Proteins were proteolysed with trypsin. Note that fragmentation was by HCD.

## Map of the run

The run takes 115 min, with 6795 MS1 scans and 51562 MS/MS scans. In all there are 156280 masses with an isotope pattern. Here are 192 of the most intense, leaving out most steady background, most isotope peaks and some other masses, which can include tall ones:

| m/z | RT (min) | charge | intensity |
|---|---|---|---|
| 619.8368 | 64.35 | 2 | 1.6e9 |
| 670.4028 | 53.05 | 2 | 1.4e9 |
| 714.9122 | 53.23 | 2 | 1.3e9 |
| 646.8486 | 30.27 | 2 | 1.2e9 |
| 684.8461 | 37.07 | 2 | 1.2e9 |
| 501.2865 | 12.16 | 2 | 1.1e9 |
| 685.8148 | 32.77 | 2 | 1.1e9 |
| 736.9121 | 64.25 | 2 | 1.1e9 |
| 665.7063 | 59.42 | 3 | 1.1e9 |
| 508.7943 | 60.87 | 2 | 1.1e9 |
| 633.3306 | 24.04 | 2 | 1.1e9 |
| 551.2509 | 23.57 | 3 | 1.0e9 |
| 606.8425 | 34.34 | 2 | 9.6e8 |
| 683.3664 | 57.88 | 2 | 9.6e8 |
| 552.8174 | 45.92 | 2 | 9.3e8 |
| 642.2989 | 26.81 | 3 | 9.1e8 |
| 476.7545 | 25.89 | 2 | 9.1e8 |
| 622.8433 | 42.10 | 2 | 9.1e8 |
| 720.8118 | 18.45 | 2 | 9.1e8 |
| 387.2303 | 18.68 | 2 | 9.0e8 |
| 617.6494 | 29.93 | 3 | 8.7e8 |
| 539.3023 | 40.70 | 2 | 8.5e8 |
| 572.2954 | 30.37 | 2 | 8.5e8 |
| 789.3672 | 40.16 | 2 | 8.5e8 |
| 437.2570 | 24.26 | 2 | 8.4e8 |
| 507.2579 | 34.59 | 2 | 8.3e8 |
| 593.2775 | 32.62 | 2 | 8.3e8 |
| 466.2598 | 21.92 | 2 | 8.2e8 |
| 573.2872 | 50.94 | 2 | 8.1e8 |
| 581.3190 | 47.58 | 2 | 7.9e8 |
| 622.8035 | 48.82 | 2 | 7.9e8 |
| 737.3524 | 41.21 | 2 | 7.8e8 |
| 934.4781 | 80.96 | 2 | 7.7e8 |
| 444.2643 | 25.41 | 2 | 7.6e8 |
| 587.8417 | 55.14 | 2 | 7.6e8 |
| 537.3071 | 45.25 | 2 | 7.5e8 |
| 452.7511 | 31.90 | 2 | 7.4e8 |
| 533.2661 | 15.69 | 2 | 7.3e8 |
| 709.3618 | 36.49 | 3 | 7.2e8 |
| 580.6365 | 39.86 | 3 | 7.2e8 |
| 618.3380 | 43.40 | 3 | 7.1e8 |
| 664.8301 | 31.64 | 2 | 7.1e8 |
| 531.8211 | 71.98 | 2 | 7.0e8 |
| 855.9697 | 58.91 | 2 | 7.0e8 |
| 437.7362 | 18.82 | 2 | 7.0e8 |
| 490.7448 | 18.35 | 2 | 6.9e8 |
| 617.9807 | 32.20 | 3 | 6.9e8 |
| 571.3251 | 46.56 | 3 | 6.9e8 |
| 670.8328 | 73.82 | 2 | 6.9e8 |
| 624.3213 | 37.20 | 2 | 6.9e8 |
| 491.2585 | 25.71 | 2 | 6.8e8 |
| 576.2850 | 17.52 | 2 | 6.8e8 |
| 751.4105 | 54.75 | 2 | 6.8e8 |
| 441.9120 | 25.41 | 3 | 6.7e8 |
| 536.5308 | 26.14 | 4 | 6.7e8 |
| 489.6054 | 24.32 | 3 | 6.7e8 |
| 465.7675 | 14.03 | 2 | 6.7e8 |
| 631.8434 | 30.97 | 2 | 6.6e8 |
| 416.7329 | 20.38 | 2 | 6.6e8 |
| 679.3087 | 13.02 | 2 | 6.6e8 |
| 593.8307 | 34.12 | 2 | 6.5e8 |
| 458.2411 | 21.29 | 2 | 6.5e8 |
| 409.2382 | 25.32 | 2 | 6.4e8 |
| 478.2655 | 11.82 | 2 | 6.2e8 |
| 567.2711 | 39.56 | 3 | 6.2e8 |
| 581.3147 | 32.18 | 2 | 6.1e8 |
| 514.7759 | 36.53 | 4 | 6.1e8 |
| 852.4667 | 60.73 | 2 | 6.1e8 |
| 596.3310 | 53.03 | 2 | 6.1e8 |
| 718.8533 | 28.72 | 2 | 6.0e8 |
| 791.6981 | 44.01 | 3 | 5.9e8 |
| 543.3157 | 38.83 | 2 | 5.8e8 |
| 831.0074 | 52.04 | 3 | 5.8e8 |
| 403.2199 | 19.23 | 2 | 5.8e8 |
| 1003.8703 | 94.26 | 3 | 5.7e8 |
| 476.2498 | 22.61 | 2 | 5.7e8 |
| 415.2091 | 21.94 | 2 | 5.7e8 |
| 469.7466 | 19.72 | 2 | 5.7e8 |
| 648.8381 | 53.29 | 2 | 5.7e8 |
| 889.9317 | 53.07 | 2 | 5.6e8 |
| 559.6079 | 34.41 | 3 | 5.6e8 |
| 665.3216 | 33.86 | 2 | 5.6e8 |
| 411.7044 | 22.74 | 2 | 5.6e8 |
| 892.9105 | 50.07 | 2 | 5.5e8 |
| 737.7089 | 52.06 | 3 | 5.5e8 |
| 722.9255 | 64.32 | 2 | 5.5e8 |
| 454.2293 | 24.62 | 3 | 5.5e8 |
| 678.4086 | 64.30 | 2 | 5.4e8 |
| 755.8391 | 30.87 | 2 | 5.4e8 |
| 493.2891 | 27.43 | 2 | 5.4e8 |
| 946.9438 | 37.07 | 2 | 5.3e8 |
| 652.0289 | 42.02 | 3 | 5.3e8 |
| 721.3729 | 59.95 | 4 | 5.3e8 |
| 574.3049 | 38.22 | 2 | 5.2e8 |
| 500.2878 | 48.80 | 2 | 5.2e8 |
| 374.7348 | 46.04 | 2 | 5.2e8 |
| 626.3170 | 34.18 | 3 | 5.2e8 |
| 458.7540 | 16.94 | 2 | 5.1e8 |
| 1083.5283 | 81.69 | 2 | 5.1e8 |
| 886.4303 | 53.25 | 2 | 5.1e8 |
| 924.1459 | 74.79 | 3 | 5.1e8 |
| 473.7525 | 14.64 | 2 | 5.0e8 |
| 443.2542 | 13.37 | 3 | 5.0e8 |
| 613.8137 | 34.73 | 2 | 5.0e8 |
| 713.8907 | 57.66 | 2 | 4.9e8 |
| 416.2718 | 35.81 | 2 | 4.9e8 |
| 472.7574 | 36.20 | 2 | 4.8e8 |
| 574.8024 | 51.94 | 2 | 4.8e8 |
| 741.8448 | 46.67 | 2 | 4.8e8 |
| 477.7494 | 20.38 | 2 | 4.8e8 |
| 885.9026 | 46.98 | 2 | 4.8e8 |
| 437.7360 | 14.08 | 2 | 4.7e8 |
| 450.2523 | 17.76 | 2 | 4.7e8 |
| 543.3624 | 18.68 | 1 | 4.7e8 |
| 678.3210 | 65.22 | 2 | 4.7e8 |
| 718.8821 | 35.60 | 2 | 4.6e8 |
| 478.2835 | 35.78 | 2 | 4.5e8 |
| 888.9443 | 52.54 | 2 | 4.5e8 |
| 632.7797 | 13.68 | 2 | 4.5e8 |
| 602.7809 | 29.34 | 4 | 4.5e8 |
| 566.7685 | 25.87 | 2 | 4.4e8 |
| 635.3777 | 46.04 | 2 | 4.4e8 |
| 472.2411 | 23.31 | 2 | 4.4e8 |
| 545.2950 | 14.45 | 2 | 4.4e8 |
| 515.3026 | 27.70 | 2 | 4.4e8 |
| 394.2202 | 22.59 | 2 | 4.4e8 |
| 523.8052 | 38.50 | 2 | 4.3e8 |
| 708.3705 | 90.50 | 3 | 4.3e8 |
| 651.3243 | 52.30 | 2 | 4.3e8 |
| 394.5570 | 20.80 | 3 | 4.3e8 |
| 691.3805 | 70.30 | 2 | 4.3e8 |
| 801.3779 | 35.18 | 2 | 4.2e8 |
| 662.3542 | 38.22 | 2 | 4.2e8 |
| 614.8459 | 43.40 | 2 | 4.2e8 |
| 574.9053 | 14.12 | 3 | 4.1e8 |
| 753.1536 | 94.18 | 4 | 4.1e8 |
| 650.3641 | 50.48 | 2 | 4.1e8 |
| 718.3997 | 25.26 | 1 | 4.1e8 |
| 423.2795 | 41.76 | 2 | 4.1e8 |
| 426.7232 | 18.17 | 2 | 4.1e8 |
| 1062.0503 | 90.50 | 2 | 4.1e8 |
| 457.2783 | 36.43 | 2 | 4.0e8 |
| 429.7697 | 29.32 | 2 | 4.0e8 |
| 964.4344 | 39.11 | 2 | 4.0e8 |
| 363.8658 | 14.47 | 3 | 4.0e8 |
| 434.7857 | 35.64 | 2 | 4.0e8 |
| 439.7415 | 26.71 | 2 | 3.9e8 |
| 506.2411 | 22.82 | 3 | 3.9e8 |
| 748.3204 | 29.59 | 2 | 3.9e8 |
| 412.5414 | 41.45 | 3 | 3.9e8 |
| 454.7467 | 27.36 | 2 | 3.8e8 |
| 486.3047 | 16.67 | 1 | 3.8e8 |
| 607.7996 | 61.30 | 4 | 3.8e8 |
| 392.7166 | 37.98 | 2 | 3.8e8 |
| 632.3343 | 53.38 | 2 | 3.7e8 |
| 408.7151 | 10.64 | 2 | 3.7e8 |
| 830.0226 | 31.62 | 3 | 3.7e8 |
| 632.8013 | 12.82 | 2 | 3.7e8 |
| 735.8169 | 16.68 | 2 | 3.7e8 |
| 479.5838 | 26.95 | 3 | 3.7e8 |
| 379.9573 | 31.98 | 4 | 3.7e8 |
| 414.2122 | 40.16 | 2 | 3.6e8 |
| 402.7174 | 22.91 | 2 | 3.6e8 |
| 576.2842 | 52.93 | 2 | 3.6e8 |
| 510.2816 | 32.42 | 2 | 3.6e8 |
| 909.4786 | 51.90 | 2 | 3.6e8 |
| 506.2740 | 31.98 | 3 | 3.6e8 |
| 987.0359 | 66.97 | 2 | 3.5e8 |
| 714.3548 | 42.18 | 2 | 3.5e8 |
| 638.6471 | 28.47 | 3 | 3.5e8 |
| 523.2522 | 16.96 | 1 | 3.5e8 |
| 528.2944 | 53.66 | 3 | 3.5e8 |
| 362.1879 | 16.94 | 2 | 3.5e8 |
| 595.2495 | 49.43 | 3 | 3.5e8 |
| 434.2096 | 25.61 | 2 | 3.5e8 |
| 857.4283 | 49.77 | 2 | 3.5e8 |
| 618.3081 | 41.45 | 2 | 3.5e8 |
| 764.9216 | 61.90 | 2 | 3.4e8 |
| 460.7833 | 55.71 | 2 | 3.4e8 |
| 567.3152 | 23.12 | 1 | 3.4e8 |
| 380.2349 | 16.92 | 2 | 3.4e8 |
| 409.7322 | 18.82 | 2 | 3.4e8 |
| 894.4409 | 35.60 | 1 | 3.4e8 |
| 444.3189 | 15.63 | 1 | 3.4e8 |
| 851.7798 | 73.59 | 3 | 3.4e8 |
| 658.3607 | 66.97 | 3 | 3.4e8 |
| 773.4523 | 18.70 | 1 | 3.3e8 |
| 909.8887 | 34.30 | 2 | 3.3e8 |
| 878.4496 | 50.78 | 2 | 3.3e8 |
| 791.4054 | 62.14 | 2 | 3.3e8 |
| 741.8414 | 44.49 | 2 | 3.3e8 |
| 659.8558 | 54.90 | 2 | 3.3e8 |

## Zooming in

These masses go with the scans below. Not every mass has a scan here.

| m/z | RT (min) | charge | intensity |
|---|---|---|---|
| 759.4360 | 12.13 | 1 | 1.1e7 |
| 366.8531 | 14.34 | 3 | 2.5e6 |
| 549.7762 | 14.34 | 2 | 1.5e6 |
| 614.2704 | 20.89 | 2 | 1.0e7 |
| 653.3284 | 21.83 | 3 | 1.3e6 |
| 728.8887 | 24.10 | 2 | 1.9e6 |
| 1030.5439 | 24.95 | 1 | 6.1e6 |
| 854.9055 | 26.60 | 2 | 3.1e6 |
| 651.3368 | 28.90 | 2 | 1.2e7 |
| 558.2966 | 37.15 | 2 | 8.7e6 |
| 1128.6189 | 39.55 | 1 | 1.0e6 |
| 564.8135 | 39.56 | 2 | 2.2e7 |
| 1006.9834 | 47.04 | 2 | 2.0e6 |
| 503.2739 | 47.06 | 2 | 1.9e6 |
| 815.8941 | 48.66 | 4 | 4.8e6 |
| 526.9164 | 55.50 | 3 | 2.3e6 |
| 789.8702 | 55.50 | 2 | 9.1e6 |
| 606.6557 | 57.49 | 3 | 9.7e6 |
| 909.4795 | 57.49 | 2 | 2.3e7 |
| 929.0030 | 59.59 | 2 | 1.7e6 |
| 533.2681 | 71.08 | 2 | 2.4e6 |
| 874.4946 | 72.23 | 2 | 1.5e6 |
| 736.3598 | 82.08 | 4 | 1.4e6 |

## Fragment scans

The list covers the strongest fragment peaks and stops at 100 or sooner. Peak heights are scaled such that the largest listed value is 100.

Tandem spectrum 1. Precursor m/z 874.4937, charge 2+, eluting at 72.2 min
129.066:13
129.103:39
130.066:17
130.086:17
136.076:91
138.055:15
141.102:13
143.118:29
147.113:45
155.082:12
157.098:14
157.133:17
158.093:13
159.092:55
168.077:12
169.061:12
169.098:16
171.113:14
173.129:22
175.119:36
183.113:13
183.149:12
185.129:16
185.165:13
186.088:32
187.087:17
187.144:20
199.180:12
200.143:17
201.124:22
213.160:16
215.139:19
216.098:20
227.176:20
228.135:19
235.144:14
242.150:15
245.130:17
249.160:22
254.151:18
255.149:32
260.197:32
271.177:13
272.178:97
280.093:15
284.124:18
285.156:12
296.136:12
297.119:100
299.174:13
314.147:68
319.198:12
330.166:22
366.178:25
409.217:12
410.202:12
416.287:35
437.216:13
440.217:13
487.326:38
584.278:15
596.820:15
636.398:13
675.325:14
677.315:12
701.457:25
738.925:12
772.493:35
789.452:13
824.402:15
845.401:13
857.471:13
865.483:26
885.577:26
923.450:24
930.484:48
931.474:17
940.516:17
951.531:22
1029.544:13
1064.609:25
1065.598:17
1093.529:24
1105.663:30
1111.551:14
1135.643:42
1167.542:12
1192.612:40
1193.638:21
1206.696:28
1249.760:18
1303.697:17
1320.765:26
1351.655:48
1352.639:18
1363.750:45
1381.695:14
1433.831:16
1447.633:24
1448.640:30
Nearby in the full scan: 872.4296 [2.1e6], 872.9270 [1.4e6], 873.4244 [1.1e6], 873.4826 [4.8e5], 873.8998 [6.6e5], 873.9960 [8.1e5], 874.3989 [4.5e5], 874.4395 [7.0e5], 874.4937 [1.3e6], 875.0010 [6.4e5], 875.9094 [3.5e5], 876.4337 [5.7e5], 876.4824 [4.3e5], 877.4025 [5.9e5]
Possible sequences:
1. QGQLNTGYLATLAGVLK isolated at M+1 (almost certain, 99%)
Fragment annotation: 147.113 (y1); 260.197 (y2); 416.287 (y4); 487.326 (y5); 701.457 (y7); 772.493 (y8); 885.577 (y9); 1105.663 (y11); 1320.765 (y13); 1433.831 (y14); 186.088 (b2); 314.147 (b3); 129.103 (y1-H2O); 130.086 (y1-NH3); 168.077 (b2-H2O); 169.061 (b2-NH3); 296.136 (b3-H2O); 297.119 (b3-NH3); 409.217 (b4-H2O); 410.202 (b4-NH3); 158.093 (a2); 865.483 (parent-NH3^2); 228.135 (int AGV); 242.150 (int LAG); 299.174 (int GQL); 136.076 (immonium Y)

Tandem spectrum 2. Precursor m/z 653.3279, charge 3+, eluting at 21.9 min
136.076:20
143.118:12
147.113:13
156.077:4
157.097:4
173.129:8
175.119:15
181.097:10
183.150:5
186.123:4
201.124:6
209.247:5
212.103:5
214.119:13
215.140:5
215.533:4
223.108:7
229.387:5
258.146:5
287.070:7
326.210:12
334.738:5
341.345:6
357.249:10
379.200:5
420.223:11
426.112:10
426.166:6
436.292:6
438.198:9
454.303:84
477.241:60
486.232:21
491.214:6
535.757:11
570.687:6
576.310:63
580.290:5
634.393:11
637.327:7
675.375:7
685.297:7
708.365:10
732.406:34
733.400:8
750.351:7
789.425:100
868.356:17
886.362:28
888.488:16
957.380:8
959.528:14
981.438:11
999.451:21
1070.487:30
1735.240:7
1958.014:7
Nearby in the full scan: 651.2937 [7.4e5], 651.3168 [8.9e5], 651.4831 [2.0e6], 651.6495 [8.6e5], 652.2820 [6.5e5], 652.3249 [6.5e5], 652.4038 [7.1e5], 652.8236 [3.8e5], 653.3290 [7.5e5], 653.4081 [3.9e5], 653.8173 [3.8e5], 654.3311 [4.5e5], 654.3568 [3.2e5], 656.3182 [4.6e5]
Possible sequences:
1. TSNTHGSGSGIAVGGVVGGSTR (almost certain, 99%)
Fragment annotation: 175.119 (y1); 420.223 (y4); 477.241 (y5); 576.310 (y6); 675.375 (y7); 732.406 (y8); 789.425 (y9); 888.488 (y10); 959.528 (y11); 685.297 (b7); 886.362 (b10); 999.451 (b11); 1070.487 (b12); 535.757 (b12^2); 868.356 (b10-H2O); 981.438 (b11-H2O); 491.214 (b11-H2O^2); 157.097 (int VG); 214.119 (int VGG); 258.146 (int SGI)

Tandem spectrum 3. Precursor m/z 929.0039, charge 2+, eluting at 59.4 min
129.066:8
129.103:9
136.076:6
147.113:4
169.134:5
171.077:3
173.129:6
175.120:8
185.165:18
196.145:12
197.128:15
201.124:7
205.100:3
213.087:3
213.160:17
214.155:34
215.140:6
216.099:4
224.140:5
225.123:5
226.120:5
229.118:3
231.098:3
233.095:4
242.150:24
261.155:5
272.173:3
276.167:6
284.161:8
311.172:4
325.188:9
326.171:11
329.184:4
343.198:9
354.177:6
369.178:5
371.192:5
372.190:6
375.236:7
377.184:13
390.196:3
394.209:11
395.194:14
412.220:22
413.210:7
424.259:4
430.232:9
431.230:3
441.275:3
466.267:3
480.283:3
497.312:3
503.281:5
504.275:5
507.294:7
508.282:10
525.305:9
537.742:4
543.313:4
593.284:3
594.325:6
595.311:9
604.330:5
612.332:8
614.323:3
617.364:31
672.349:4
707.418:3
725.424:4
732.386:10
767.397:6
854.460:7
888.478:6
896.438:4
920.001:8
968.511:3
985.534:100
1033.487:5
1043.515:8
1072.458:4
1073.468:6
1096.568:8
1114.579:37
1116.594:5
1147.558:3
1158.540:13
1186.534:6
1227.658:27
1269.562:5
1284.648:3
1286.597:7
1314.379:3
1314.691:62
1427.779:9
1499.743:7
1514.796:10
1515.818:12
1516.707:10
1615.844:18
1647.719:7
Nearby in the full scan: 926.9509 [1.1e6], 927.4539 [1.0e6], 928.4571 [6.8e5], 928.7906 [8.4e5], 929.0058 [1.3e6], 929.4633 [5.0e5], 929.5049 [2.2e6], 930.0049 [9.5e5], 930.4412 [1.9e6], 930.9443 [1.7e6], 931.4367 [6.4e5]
Possible sequences:
1. QITSISIEPGVDIEVTR (almost certain, 99%)
Fragment annotation: 175.120 (y1); 276.167 (y2); 375.236 (y3); 504.275 (y4); 617.364 (y5); 732.386 (y6); 888.478 (y8); 985.534 (y9); 1114.579 (y10); 1227.658 (y11); 1314.691 (y12); 1427.779 (y13); 1514.796 (y14); 1615.844 (y15); 242.150 (b2); 343.198 (b3); 430.232 (b4); 543.313 (b5); 968.511 (y9-NH3); 1096.568 (y10-H2O); 224.140 (b2-H2O); 225.123 (b2-NH3); 325.188 (b3-H2O); 326.171 (b3-NH3); 412.220 (b4-H2O); 413.210 (b4-NH3); 525.305 (b5-H2O); 612.332 (b6-H2O); 725.424 (b7-H2O); 854.460 (b8-H2O); 214.155 (a2); 920.001 (parent-H2O^2); 173.129 (int SI-CO); 197.128 (int IT-H2O); 201.124 (int SI); 215.140 (int IT); 229.118 (int DI); 369.178 (int PGVD)

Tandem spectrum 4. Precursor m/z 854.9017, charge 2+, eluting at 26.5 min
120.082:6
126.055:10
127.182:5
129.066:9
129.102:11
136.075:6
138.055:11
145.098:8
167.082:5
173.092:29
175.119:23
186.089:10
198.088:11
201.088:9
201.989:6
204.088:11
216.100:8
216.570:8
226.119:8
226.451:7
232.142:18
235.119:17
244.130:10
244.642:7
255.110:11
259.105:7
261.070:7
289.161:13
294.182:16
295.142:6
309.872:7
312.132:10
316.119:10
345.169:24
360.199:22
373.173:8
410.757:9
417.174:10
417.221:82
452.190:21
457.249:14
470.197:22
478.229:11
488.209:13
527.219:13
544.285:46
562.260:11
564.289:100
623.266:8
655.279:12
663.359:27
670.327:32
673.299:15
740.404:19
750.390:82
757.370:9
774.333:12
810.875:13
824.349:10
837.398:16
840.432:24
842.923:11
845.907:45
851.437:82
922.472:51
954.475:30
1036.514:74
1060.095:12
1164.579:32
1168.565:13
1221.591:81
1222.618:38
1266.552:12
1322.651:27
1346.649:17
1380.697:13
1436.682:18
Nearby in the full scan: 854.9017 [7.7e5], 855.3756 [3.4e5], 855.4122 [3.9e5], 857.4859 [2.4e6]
Possible sequences:
1. AGGSGGTGQNATSVFGGAGR (highly likely, 90%)
Fragment annotation: 175.119 (y1); 232.142 (y2); 360.199 (y4); 417.221 (y5); 564.289 (y6); 663.359 (y7); 750.390 (y8); 851.437 (y9); 922.472 (y10); 1036.514 (y11); 1164.579 (y12); 1221.591 (y13); 1322.651 (y14); 1436.682 (y16); 129.066 (b2); 186.089 (b3); 488.209 (b7); 673.299 (b9); 810.875 (y19-NH3^2); 255.110 (b4-H2O); 312.132 (b5-H2O); 470.197 (b7-H2O); 527.219 (b8-H2O); 655.279 (b9-H2O); 845.907 (parent-H2O^2); 145.098 (int AT-CO); 173.092 (int AT); 198.088 (int GGT-H2O); 216.100 (int GGT); 259.105 (int GGSG); 120.082 (immonium F)

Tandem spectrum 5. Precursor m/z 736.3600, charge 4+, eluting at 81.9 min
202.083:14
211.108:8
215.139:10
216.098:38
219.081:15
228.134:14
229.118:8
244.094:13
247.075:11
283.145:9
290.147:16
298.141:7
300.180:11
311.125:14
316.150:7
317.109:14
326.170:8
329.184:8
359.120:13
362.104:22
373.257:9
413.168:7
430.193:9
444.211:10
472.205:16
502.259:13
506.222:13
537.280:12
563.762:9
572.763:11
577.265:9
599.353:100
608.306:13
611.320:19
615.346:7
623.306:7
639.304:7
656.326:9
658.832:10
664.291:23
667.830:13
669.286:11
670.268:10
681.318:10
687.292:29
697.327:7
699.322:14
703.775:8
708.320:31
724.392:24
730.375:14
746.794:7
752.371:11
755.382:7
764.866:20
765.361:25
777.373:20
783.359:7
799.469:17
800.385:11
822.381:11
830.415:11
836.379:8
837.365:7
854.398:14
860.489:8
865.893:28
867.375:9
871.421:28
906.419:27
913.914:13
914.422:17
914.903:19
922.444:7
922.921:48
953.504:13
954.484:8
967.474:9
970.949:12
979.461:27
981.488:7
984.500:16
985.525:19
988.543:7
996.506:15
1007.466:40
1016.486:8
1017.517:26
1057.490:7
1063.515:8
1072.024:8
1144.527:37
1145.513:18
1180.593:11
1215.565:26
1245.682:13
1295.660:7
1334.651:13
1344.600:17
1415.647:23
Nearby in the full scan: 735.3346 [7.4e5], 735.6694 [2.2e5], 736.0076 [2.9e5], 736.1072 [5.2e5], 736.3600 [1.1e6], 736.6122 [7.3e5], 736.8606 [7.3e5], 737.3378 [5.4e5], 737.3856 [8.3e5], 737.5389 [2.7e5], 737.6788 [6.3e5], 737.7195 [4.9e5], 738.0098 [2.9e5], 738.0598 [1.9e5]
Possible sequences:
1. SQLDNEIALLNSDIAEAHTELSASEDR isolated at M+1 (almost certain, 99%)
Fragment annotation: 290.147 (y2); 506.222 (y4); 577.265 (y5); 664.291 (y6); 777.373 (y7); 906.419 (y8); 1007.466 (y9); 1144.527 (y10); 572.763 (y10^2); 1215.565 (y11); 1344.600 (y12); 1415.647 (y13); 708.320 (y13^2); 764.866 (y14^2); 822.381 (y15^2); 865.893 (y16^2); 922.921 (y17^2); 979.461 (y18^2); 752.371 (y21^3); 216.098 (b2); 329.184 (b3); 444.211 (b4); 687.292 (b6); 800.385 (b7); 871.421 (b8); 984.500 (b9); 563.762 (y10-H2O^2); 699.322 (y13-H2O^2); 913.914 (y17-H2O^2); 970.949 (y18-NH3^2); 669.286 (b6-H2O); 670.268 (b6-NH3); 783.359 (b7-NH3); 854.398 (b8-NH3); 967.474 (b9-NH3); 202.083 (int NS); 228.134 (int LN); 229.118 (int LD); 244.094 (int NE); 298.141 (int SDI-H2O); 316.150 (int SDI); 317.109 (int NSD); 359.120 (int DNE); 430.193 (int LNSD); 472.205 (int LDNE); 765.361 (y14^2 13C); 914.422 (y17-H2O^2 13C)

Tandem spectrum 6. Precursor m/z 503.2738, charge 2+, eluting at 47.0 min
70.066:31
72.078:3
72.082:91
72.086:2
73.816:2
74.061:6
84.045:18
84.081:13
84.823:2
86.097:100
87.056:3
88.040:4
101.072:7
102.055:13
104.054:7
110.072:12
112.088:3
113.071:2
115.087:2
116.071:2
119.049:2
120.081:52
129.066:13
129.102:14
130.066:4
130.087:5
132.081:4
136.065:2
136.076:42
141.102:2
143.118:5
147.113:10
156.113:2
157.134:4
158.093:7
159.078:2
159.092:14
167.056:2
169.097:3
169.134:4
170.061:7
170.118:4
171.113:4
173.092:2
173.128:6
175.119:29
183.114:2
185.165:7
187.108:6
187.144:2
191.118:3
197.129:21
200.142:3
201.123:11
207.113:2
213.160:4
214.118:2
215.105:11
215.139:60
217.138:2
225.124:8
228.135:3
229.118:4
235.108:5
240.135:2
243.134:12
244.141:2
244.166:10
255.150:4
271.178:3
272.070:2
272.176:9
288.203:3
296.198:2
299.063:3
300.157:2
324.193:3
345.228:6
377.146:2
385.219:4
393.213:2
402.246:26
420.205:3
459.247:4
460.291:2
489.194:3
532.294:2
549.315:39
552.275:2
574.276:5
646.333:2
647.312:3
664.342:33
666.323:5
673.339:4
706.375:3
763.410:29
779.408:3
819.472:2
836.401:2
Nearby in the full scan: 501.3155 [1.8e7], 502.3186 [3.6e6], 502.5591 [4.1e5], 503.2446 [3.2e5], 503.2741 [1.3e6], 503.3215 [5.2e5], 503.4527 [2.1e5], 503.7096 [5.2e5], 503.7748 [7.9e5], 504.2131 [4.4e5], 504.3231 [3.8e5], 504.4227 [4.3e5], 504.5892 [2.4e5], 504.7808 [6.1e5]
Possible sequences:
1. EIVDFGGLR (almost certain, 99%)
Fragment annotation: 175.119 (y1); 288.203 (y2); 345.228 (y3); 402.246 (y4); 549.315 (y5); 664.342 (y6); 763.410 (y7); 243.134 (b2); 158.093 (y1-NH3); 271.178 (y2-NH3); 385.219 (y4-NH3); 532.294 (y5-NH3); 646.333 (y6-H2O); 647.312 (y6-NH3); 225.124 (b2-H2O); 324.193 (b3-H2O); 102.055 (a1); 215.139 (a2); 143.118 (int GL-CO); 171.113 (int GL); 185.165 (int IV-CO); 187.108 (int VD-CO); 213.160 (int IV); 215.105 (int VD); 228.135 (int GGL); 377.146 (int DFGG); 72.082 (immonium V); 84.045 (immonium E-H2O); 86.097 (immonium L/I); 88.040 (immonium D); 112.088 (immonium R-NH3); 120.081 (immonium F)

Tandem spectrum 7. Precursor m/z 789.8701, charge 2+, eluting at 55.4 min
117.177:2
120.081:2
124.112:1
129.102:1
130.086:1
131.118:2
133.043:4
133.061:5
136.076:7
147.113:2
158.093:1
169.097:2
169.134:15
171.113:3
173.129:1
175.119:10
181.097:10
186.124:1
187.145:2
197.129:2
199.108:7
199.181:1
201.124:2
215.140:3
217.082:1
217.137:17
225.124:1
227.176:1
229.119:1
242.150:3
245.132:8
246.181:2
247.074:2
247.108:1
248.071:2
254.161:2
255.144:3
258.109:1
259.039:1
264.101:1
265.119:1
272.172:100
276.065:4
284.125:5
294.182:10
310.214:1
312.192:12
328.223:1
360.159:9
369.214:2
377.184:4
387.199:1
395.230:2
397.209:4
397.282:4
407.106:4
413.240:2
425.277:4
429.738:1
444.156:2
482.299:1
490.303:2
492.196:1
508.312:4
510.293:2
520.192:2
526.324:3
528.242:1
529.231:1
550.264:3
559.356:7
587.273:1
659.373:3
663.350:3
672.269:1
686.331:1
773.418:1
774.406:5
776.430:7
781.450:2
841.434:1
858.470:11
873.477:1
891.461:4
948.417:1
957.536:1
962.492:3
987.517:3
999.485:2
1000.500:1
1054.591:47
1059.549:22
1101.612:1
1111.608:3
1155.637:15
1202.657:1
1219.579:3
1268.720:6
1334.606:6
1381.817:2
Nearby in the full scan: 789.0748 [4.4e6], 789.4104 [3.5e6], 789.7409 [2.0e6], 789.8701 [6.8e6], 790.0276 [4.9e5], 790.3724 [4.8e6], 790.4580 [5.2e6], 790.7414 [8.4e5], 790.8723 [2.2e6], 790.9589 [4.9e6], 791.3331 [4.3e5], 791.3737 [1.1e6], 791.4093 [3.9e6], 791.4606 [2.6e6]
Possible sequences:
1. IMDC[Carbamidomethyl]PADLIYDPR (almost certain, 99%)
Fragment annotation: 175.119 (y1); 272.172 (y2); 387.199 (y3); 550.264 (y4); 663.350 (y5); 776.430 (y6); 891.461 (y7); 962.492 (y8); 1059.549 (y9); 1219.579 (y10); 1334.606 (y11); 245.132 (b2); 360.159 (b3); 520.192 (b4); 158.093 (y1-NH3); 254.161 (y2-H2O); 255.144 (y2-NH3); 217.137 (a2); 492.196 (a4); 169.097 (int PA); 199.181 (int LI-CO); 201.124 (int DL-CO); 227.176 (int LI); 229.119 (int DL); 247.074 (int MD); 248.071 (int DC[Carbamidomethyl]-CO); 276.065 (int DC[Carbamidomethyl]); 284.125 (int PAD); 397.209 (int PADL); 407.106 (int MDC[Carbamidomethyl]); 413.240 (int ADLI); 444.156 (int DC[Carbamidomethyl]PA); 510.293 (int PADLI); 133.043 (immonium C(cam)); 136.076 (immonium Y)

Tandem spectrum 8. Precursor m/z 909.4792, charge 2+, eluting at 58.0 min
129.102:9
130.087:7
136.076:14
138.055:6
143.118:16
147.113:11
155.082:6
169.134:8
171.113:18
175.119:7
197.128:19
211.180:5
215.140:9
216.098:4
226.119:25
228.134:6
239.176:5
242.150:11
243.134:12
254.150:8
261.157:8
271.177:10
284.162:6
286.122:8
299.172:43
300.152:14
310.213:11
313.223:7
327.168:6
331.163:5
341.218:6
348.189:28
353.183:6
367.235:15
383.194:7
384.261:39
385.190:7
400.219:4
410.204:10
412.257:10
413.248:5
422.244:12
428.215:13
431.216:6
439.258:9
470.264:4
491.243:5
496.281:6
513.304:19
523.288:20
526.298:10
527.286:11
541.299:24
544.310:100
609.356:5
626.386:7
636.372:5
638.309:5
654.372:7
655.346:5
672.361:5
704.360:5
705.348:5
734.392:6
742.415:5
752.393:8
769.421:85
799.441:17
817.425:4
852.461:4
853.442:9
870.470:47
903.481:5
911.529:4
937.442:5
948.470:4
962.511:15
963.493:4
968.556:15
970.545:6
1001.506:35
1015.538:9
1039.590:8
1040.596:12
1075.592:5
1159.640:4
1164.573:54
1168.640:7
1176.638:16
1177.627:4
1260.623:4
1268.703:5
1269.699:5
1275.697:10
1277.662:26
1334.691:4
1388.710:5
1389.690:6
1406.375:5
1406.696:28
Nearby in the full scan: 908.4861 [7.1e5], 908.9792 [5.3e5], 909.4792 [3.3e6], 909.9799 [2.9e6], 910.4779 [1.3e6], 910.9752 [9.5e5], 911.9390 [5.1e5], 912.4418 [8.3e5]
Possible sequences:
1. AGLGIEIYMTPQPVSNK (almost certain, 99%)
Fragment annotation: 147.113 (y1); 261.157 (y2); 348.189 (y3); 544.310 (y5); 672.361 (y6); 769.421 (y7); 870.470 (y8); 1001.506 (y9); 1164.573 (y10); 1277.662 (y11); 1406.696 (y12); 242.150 (b3); 299.172 (b4); 412.257 (b5); 541.299 (b6); 654.372 (b7); 948.470 (b9); 129.102 (y1-H2O); 130.087 (y1-NH3); 331.163 (y3-NH3); 526.298 (y5-H2O); 527.286 (y5-NH3); 655.346 (y6-NH3); 752.393 (y7-NH3); 852.461 (y8-H2O); 853.442 (y8-NH3); 1260.623 (y11-NH3); 1388.710 (y12-H2O); 1389.690 (y12-NH3); 523.288 (b6-H2O); 636.372 (b7-H2O); 799.441 (b8-H2O); 271.177 (a4); 384.261 (a5); 513.304 (a6); 626.386 (a7); 143.118 (int GL-CO); 169.134 (int PV-CO); 171.113 (int GL); 197.128 (int PV); 226.119 (int PQ); 228.134 (int GLG); 243.134 (int IE); 284.162 (int PVS); 327.168 (int TPQ); 341.218 (int GLGI); 422.244 (int PQPV); 136.076 (immonium Y)
Apparently also in the isolation window: LTDTLVTLYGPNTVVGR (2+, m/z 910.00): 175.119 (y1); 215.140 (b2); 431.216 (b4); 962.511 (y9); 1075.592 (y10); 1176.638 (y11)

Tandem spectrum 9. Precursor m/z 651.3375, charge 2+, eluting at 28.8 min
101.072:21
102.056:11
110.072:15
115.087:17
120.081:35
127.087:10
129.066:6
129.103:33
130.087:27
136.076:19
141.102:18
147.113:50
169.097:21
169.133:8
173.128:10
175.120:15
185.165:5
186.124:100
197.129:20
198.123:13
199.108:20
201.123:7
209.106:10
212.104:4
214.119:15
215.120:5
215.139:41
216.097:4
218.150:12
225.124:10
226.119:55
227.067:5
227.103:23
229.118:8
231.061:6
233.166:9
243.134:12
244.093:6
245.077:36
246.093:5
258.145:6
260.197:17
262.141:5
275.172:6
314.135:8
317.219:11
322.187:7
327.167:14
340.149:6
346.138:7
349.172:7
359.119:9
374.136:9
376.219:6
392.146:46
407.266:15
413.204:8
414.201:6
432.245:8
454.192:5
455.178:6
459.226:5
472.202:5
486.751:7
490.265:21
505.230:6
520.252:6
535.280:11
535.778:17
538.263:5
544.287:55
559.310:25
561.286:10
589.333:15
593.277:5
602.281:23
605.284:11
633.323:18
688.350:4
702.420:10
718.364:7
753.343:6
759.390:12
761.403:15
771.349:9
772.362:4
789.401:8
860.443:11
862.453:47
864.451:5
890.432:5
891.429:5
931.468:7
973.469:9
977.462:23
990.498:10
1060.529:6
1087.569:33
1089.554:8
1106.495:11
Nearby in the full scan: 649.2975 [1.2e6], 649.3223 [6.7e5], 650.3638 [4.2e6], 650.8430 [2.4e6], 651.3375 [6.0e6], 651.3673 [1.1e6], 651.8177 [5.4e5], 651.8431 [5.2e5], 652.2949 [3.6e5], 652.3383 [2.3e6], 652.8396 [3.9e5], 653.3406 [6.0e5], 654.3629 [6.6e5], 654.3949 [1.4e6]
Possible sequences: unknown

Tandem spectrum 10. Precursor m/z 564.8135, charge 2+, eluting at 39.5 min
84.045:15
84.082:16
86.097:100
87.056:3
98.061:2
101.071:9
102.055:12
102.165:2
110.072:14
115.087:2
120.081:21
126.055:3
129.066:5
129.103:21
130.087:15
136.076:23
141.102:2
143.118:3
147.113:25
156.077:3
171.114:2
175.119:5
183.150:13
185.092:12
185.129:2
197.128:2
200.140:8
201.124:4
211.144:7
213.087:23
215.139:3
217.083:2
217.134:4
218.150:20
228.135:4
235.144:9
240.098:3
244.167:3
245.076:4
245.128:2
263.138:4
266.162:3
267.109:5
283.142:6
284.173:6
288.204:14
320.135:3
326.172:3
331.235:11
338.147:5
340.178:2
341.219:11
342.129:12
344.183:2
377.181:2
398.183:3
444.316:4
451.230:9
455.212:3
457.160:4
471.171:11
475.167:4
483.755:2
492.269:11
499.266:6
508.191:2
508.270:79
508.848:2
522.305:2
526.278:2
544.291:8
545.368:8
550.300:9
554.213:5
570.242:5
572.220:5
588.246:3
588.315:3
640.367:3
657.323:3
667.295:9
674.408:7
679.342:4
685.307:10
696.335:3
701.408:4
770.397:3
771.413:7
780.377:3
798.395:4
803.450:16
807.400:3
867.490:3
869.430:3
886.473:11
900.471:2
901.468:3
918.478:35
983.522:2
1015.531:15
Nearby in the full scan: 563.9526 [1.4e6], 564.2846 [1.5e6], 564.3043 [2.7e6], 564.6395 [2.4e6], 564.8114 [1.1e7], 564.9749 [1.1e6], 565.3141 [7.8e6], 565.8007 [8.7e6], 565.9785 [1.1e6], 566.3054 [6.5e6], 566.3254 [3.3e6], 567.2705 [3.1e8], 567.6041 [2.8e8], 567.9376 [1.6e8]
Possible sequences:
1. LPDEETLLAK (almost certain, 99%)
Fragment annotation: 147.113 (y1); 218.150 (y2); 331.235 (y3); 444.316 (y4); 545.368 (y5); 674.408 (y6); 803.450 (y7); 918.478 (y8); 1015.531 (y9); 508.270 (y9^2); 211.144 (b2); 326.172 (b3); 455.212 (b4); 685.307 (b6); 798.395 (b7); 129.103 (y1-H2O); 130.087 (y1-NH3); 200.140 (y2-H2O); 201.124 (y2-NH3); 900.471 (y8-H2O); 451.230 (y8-NH3^2); 499.266 (y9-H2O^2); 667.295 (b6-H2O); 780.377 (b7-H2O); 183.150 (a2); 770.397 (a7); 185.092 (int PD-CO); 185.129 (int LA); 197.128 (int TL-H2O); 213.087 (int PD); 215.139 (int TL); 217.083 (int DE-CO); 245.076 (int DE); 342.129 (int PDE); 344.183 (int ETL); 471.171 (int PDEE); 475.167 (int DEET); 572.220 (int PDEET); 84.045 (immonium E-H2O); 84.082 (immonium K-NH3); 86.097 (immonium L/I); 102.055 (immonium E)

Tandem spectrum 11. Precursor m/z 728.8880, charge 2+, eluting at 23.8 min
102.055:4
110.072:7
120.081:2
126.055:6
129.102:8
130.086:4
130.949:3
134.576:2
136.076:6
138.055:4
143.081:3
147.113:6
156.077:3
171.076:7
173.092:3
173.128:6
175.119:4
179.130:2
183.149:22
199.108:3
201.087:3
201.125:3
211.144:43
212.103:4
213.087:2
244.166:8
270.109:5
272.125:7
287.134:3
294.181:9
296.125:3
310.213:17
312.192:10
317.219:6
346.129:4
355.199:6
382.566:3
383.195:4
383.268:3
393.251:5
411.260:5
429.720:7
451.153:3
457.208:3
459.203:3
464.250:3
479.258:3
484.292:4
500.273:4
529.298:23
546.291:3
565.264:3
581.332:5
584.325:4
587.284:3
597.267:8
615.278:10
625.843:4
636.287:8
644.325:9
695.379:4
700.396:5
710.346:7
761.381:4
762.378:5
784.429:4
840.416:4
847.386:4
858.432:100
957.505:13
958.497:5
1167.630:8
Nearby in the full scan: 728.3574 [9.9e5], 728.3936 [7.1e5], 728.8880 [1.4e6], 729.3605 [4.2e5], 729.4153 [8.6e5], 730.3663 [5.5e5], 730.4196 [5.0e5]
Possible sequences:
1. TSTPLVPSGASGSAPK (highly likely, 90%)
Fragment annotation: 147.113 (y1); 244.166 (y2); 546.291 (y6); 761.381 (y9); 858.432 (y10); 429.720 (y10^2); 957.505 (y11); 479.258 (y11^2); 1167.630 (y13); 584.325 (y13^2); 500.273 (b5); 129.102 (y1-H2O); 130.086 (y1-NH3); 840.416 (y10-H2O); 625.843 (y14-H2O^2); 171.076 (b2-H2O); 272.125 (b3-H2O); 581.332 (b6-H2O); 294.181 (int TPL-H2O); 310.213 (int PLV); 312.192 (int TPL); 411.260 (int TPLV); 457.208 (int PSGASG)

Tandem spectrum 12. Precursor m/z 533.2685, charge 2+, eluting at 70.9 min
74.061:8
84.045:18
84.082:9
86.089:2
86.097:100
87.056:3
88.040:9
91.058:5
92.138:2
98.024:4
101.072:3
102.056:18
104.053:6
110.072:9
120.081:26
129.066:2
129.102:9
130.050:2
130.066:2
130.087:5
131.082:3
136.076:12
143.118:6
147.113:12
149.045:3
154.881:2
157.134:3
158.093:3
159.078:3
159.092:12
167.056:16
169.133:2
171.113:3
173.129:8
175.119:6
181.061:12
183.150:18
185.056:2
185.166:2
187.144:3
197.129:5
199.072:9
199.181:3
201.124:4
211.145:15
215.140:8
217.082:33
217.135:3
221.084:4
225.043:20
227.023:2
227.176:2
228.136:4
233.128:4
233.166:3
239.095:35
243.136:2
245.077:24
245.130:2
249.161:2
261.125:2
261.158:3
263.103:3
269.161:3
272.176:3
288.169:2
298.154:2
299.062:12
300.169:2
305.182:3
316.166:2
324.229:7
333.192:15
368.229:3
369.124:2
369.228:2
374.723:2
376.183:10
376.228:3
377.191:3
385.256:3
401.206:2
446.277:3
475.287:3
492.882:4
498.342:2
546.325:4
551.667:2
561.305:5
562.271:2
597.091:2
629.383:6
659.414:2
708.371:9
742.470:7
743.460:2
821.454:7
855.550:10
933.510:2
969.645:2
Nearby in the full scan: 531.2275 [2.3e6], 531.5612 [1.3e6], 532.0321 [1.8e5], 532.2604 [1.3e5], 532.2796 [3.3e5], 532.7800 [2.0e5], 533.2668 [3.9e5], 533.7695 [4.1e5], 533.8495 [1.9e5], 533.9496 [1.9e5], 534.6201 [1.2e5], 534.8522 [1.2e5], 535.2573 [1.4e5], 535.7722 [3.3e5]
Possible sequences:
1. DELFDLWK (almost certain, 99%)
Fragment annotation: 147.113 (y1); 333.192 (y2); 446.277 (y3); 561.305 (y4); 708.371 (y5); 821.454 (y6); 245.077 (b2); 129.102 (y1-H2O); 130.087 (y1-NH3); 316.166 (y2-NH3); 88.040 (a1); 217.082 (a2); 84.045 (immonium E-H2O); 84.082 (immonium K-NH3); 86.097 (immonium L/I); 102.056 (immonium E); 120.081 (immonium F); 159.092 (immonium W)

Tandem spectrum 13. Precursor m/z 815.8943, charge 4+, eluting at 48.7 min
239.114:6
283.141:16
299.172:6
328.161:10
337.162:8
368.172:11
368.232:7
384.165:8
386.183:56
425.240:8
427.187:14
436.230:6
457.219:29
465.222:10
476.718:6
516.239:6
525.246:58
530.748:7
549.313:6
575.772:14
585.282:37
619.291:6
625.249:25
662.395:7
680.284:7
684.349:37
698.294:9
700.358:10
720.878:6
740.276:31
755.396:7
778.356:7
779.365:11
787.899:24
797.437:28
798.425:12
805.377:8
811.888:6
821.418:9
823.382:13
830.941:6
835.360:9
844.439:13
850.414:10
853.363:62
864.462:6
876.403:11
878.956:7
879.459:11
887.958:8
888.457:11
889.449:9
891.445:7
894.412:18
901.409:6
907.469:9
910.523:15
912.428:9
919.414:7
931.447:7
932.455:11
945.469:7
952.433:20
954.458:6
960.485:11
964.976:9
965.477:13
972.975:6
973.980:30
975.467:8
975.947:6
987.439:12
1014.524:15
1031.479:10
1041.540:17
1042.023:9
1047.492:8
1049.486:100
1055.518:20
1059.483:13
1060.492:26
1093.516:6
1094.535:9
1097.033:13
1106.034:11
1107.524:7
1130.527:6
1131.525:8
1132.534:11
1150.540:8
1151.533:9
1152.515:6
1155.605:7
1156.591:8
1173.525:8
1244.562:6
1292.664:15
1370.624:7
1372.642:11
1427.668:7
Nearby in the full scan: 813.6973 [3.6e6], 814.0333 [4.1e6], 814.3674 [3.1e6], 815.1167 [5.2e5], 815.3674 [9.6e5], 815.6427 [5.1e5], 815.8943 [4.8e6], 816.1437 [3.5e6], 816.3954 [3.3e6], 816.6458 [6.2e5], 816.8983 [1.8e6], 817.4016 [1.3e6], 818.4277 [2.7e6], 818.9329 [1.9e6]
Possible sequences: no confident match

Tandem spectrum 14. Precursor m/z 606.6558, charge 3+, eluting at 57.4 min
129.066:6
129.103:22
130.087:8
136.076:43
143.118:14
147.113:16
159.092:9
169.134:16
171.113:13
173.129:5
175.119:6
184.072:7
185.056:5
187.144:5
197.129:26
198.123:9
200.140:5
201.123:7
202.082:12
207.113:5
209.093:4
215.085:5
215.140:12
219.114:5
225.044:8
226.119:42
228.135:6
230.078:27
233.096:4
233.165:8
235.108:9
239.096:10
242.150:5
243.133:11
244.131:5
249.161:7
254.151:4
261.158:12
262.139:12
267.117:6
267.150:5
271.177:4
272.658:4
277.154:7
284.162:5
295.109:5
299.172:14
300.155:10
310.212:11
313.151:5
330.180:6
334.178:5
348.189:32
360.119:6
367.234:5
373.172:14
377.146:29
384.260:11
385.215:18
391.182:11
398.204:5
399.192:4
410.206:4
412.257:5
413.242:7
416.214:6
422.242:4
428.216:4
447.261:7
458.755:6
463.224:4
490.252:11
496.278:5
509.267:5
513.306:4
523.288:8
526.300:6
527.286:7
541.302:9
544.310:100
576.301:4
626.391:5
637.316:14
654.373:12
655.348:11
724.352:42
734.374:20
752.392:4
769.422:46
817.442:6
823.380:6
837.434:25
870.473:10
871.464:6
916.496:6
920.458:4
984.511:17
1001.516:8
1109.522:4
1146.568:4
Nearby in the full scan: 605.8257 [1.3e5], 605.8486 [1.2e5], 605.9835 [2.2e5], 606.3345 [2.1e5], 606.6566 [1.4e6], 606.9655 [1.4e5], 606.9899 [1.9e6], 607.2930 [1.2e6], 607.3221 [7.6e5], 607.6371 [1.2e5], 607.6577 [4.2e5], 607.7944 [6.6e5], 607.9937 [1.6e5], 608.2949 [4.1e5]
Same neutral mass as scan 8, at another charge. The peaks in common include scan 8's b7, y1, y2, y3, y5, y7, y8 and y9.
Possible sequences:
1. AGLGIEIYMTPQPVSNK (almost certain, 99%)
Fragment annotation: 147.113 (y1); 261.158 (y2); 348.189 (y3); 447.261 (y4); 544.310 (y5); 272.658 (y5^2); 769.422 (y7); 385.215 (y7^2); 870.473 (y8); 1001.516 (y9); 129.066 (b2); 242.150 (b3); 299.172 (b4); 412.257 (b5); 541.302 (b6); 654.373 (b7); 817.442 (b8); 129.103 (y1-H2O); 130.087 (y1-NH3); 244.131 (y2-NH3); 330.180 (y3-H2O); 526.300 (y5-H2O); 527.286 (y5-NH3); 655.348 (y6-NH3); 752.392 (y7-NH3); 523.288 (b6-H2O); 271.177 (a4); 384.260 (a5); 513.306 (a6); 626.391 (a7); 228.135 (int GLG); 284.162 (int PVS); 300.155 (int GIE); 398.204 (int PVSN); 413.242 (int LGIE); 422.242 (int PQPV); 136.076 (immonium Y)

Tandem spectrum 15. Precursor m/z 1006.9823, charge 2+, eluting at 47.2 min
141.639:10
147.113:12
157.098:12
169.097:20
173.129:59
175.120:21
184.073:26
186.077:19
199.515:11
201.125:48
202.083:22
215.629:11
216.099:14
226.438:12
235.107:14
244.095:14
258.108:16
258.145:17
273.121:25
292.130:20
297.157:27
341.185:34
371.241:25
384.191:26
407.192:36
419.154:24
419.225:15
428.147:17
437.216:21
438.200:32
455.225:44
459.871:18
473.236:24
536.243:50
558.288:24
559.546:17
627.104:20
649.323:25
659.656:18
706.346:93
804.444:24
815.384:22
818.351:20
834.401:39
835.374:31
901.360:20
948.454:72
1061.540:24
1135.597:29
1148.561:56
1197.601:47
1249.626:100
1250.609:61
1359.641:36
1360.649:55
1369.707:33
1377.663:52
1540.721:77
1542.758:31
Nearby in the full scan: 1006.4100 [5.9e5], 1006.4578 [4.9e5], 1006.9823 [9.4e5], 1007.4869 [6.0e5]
Possible sequences:
1. SLNSAYQTSLNQGLEMEK (almost certain, 99%)
Fragment annotation: 147.113 (y1); 407.192 (y3); 536.243 (y4); 649.323 (y5); 706.346 (y6); 834.401 (y7); 948.454 (y8); 1061.540 (y9); 1148.561 (y10); 1249.626 (y11); 1377.663 (y12); 1540.721 (y13); 201.125 (b2); 473.236 (b5); 258.145 (y2-H2O); 1359.641 (y12-H2O); 1360.649 (y12-NH3); 297.157 (b3-H2O); 384.191 (b4-H2O); 455.225 (b5-H2O); 173.129 (a2); 184.073 (int NS-H2O); 202.083 (int NS); 235.107 (int AY); 273.121 (int NSA); 292.130 (int YQ)

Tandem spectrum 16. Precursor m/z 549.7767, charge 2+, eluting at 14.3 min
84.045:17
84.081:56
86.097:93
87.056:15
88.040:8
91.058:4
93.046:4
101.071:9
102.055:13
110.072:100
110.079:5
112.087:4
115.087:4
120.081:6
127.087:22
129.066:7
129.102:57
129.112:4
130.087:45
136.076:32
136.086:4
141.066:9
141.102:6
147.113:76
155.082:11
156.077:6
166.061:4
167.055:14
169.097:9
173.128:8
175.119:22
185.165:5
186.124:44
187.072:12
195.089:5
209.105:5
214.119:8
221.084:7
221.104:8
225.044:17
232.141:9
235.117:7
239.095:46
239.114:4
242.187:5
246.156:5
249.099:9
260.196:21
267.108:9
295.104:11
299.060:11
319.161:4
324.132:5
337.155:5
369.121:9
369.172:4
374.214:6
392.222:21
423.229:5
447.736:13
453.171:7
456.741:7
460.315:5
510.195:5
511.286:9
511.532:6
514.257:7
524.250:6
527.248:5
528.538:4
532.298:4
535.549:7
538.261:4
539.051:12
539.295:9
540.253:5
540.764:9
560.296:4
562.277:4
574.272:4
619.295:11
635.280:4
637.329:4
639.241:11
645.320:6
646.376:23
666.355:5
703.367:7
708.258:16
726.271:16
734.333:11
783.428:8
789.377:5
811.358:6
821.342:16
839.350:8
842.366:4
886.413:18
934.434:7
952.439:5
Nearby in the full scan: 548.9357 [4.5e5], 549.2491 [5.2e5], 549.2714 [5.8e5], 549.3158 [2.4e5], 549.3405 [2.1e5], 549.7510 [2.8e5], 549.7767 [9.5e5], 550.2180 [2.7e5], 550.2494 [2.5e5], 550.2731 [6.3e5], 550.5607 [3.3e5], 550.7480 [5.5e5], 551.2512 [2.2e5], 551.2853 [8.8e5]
Possible sequences:
1. ADEHGESILK (almost certain, 99%)
Fragment annotation: 147.113 (y1); 260.196 (y2); 460.315 (y4); 646.376 (y6); 783.428 (y7); 392.222 (y7^2); 456.741 (y8^2); 514.257 (y9^2); 187.072 (b2); 453.171 (b4); 510.195 (b5); 639.241 (b6); 726.271 (b7); 839.350 (b8); 952.439 (b9); 129.102 (y1-H2O); 130.087 (y1-NH3); 242.187 (y2-H2O); 447.736 (y8-H2O^2); 708.258 (b7-H2O); 821.342 (b8-H2O); 934.434 (b9-H2O); 811.358 (a8); 540.764 (parent-H2O^2); 195.089 (int HG); 239.114 (int EH-CO); 249.099 (int EH-H2O); 267.108 (int EH); 324.132 (int EHG); 84.045 (immonium E-H2O); 84.081 (immonium K-NH3); 86.097 (immonium L/I); 88.040 (immonium D); 102.055 (immonium E); 110.072 (immonium H)

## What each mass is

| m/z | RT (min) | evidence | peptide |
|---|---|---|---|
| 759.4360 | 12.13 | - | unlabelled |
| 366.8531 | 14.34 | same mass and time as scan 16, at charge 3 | ADEHGESILK |
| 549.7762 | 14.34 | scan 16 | ADEHGESILK |
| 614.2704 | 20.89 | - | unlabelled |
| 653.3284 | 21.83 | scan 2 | TSNTHGSGSGIAVGGVVGGSTR |
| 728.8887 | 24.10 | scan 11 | TSTPLVPSGASGSAPK |
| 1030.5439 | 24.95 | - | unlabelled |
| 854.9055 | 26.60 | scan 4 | AGGSGGTGQNATSVFGGAGR |
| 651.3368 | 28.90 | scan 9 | unlabelled |
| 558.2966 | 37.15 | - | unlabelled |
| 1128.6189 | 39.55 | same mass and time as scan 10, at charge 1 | LPDEETLLAK |
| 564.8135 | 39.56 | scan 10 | LPDEETLLAK |
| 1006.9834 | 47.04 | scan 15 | SLNSAYQTSLNQGLEMEK |
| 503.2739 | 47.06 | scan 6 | EIVDFGGLR |
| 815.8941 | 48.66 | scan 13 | unlabelled |
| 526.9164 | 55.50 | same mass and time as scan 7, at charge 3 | IMDC[Carbamidomethyl]PADLIYDPR |
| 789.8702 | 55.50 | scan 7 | IMDC[Carbamidomethyl]PADLIYDPR |
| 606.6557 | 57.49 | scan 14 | AGLGIEIYMTPQPVSNK |
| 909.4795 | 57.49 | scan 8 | AGLGIEIYMTPQPVSNK |
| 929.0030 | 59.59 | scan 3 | QITSISIEPGVDIEVTR |
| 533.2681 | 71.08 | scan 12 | DELFDLWK |
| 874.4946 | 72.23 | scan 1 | QGQLNTGYLATLAGVLK isolated at M+1 |
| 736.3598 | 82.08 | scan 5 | SQLDNEIALLNSDIAEAHTELSASEDR isolated at M+1 |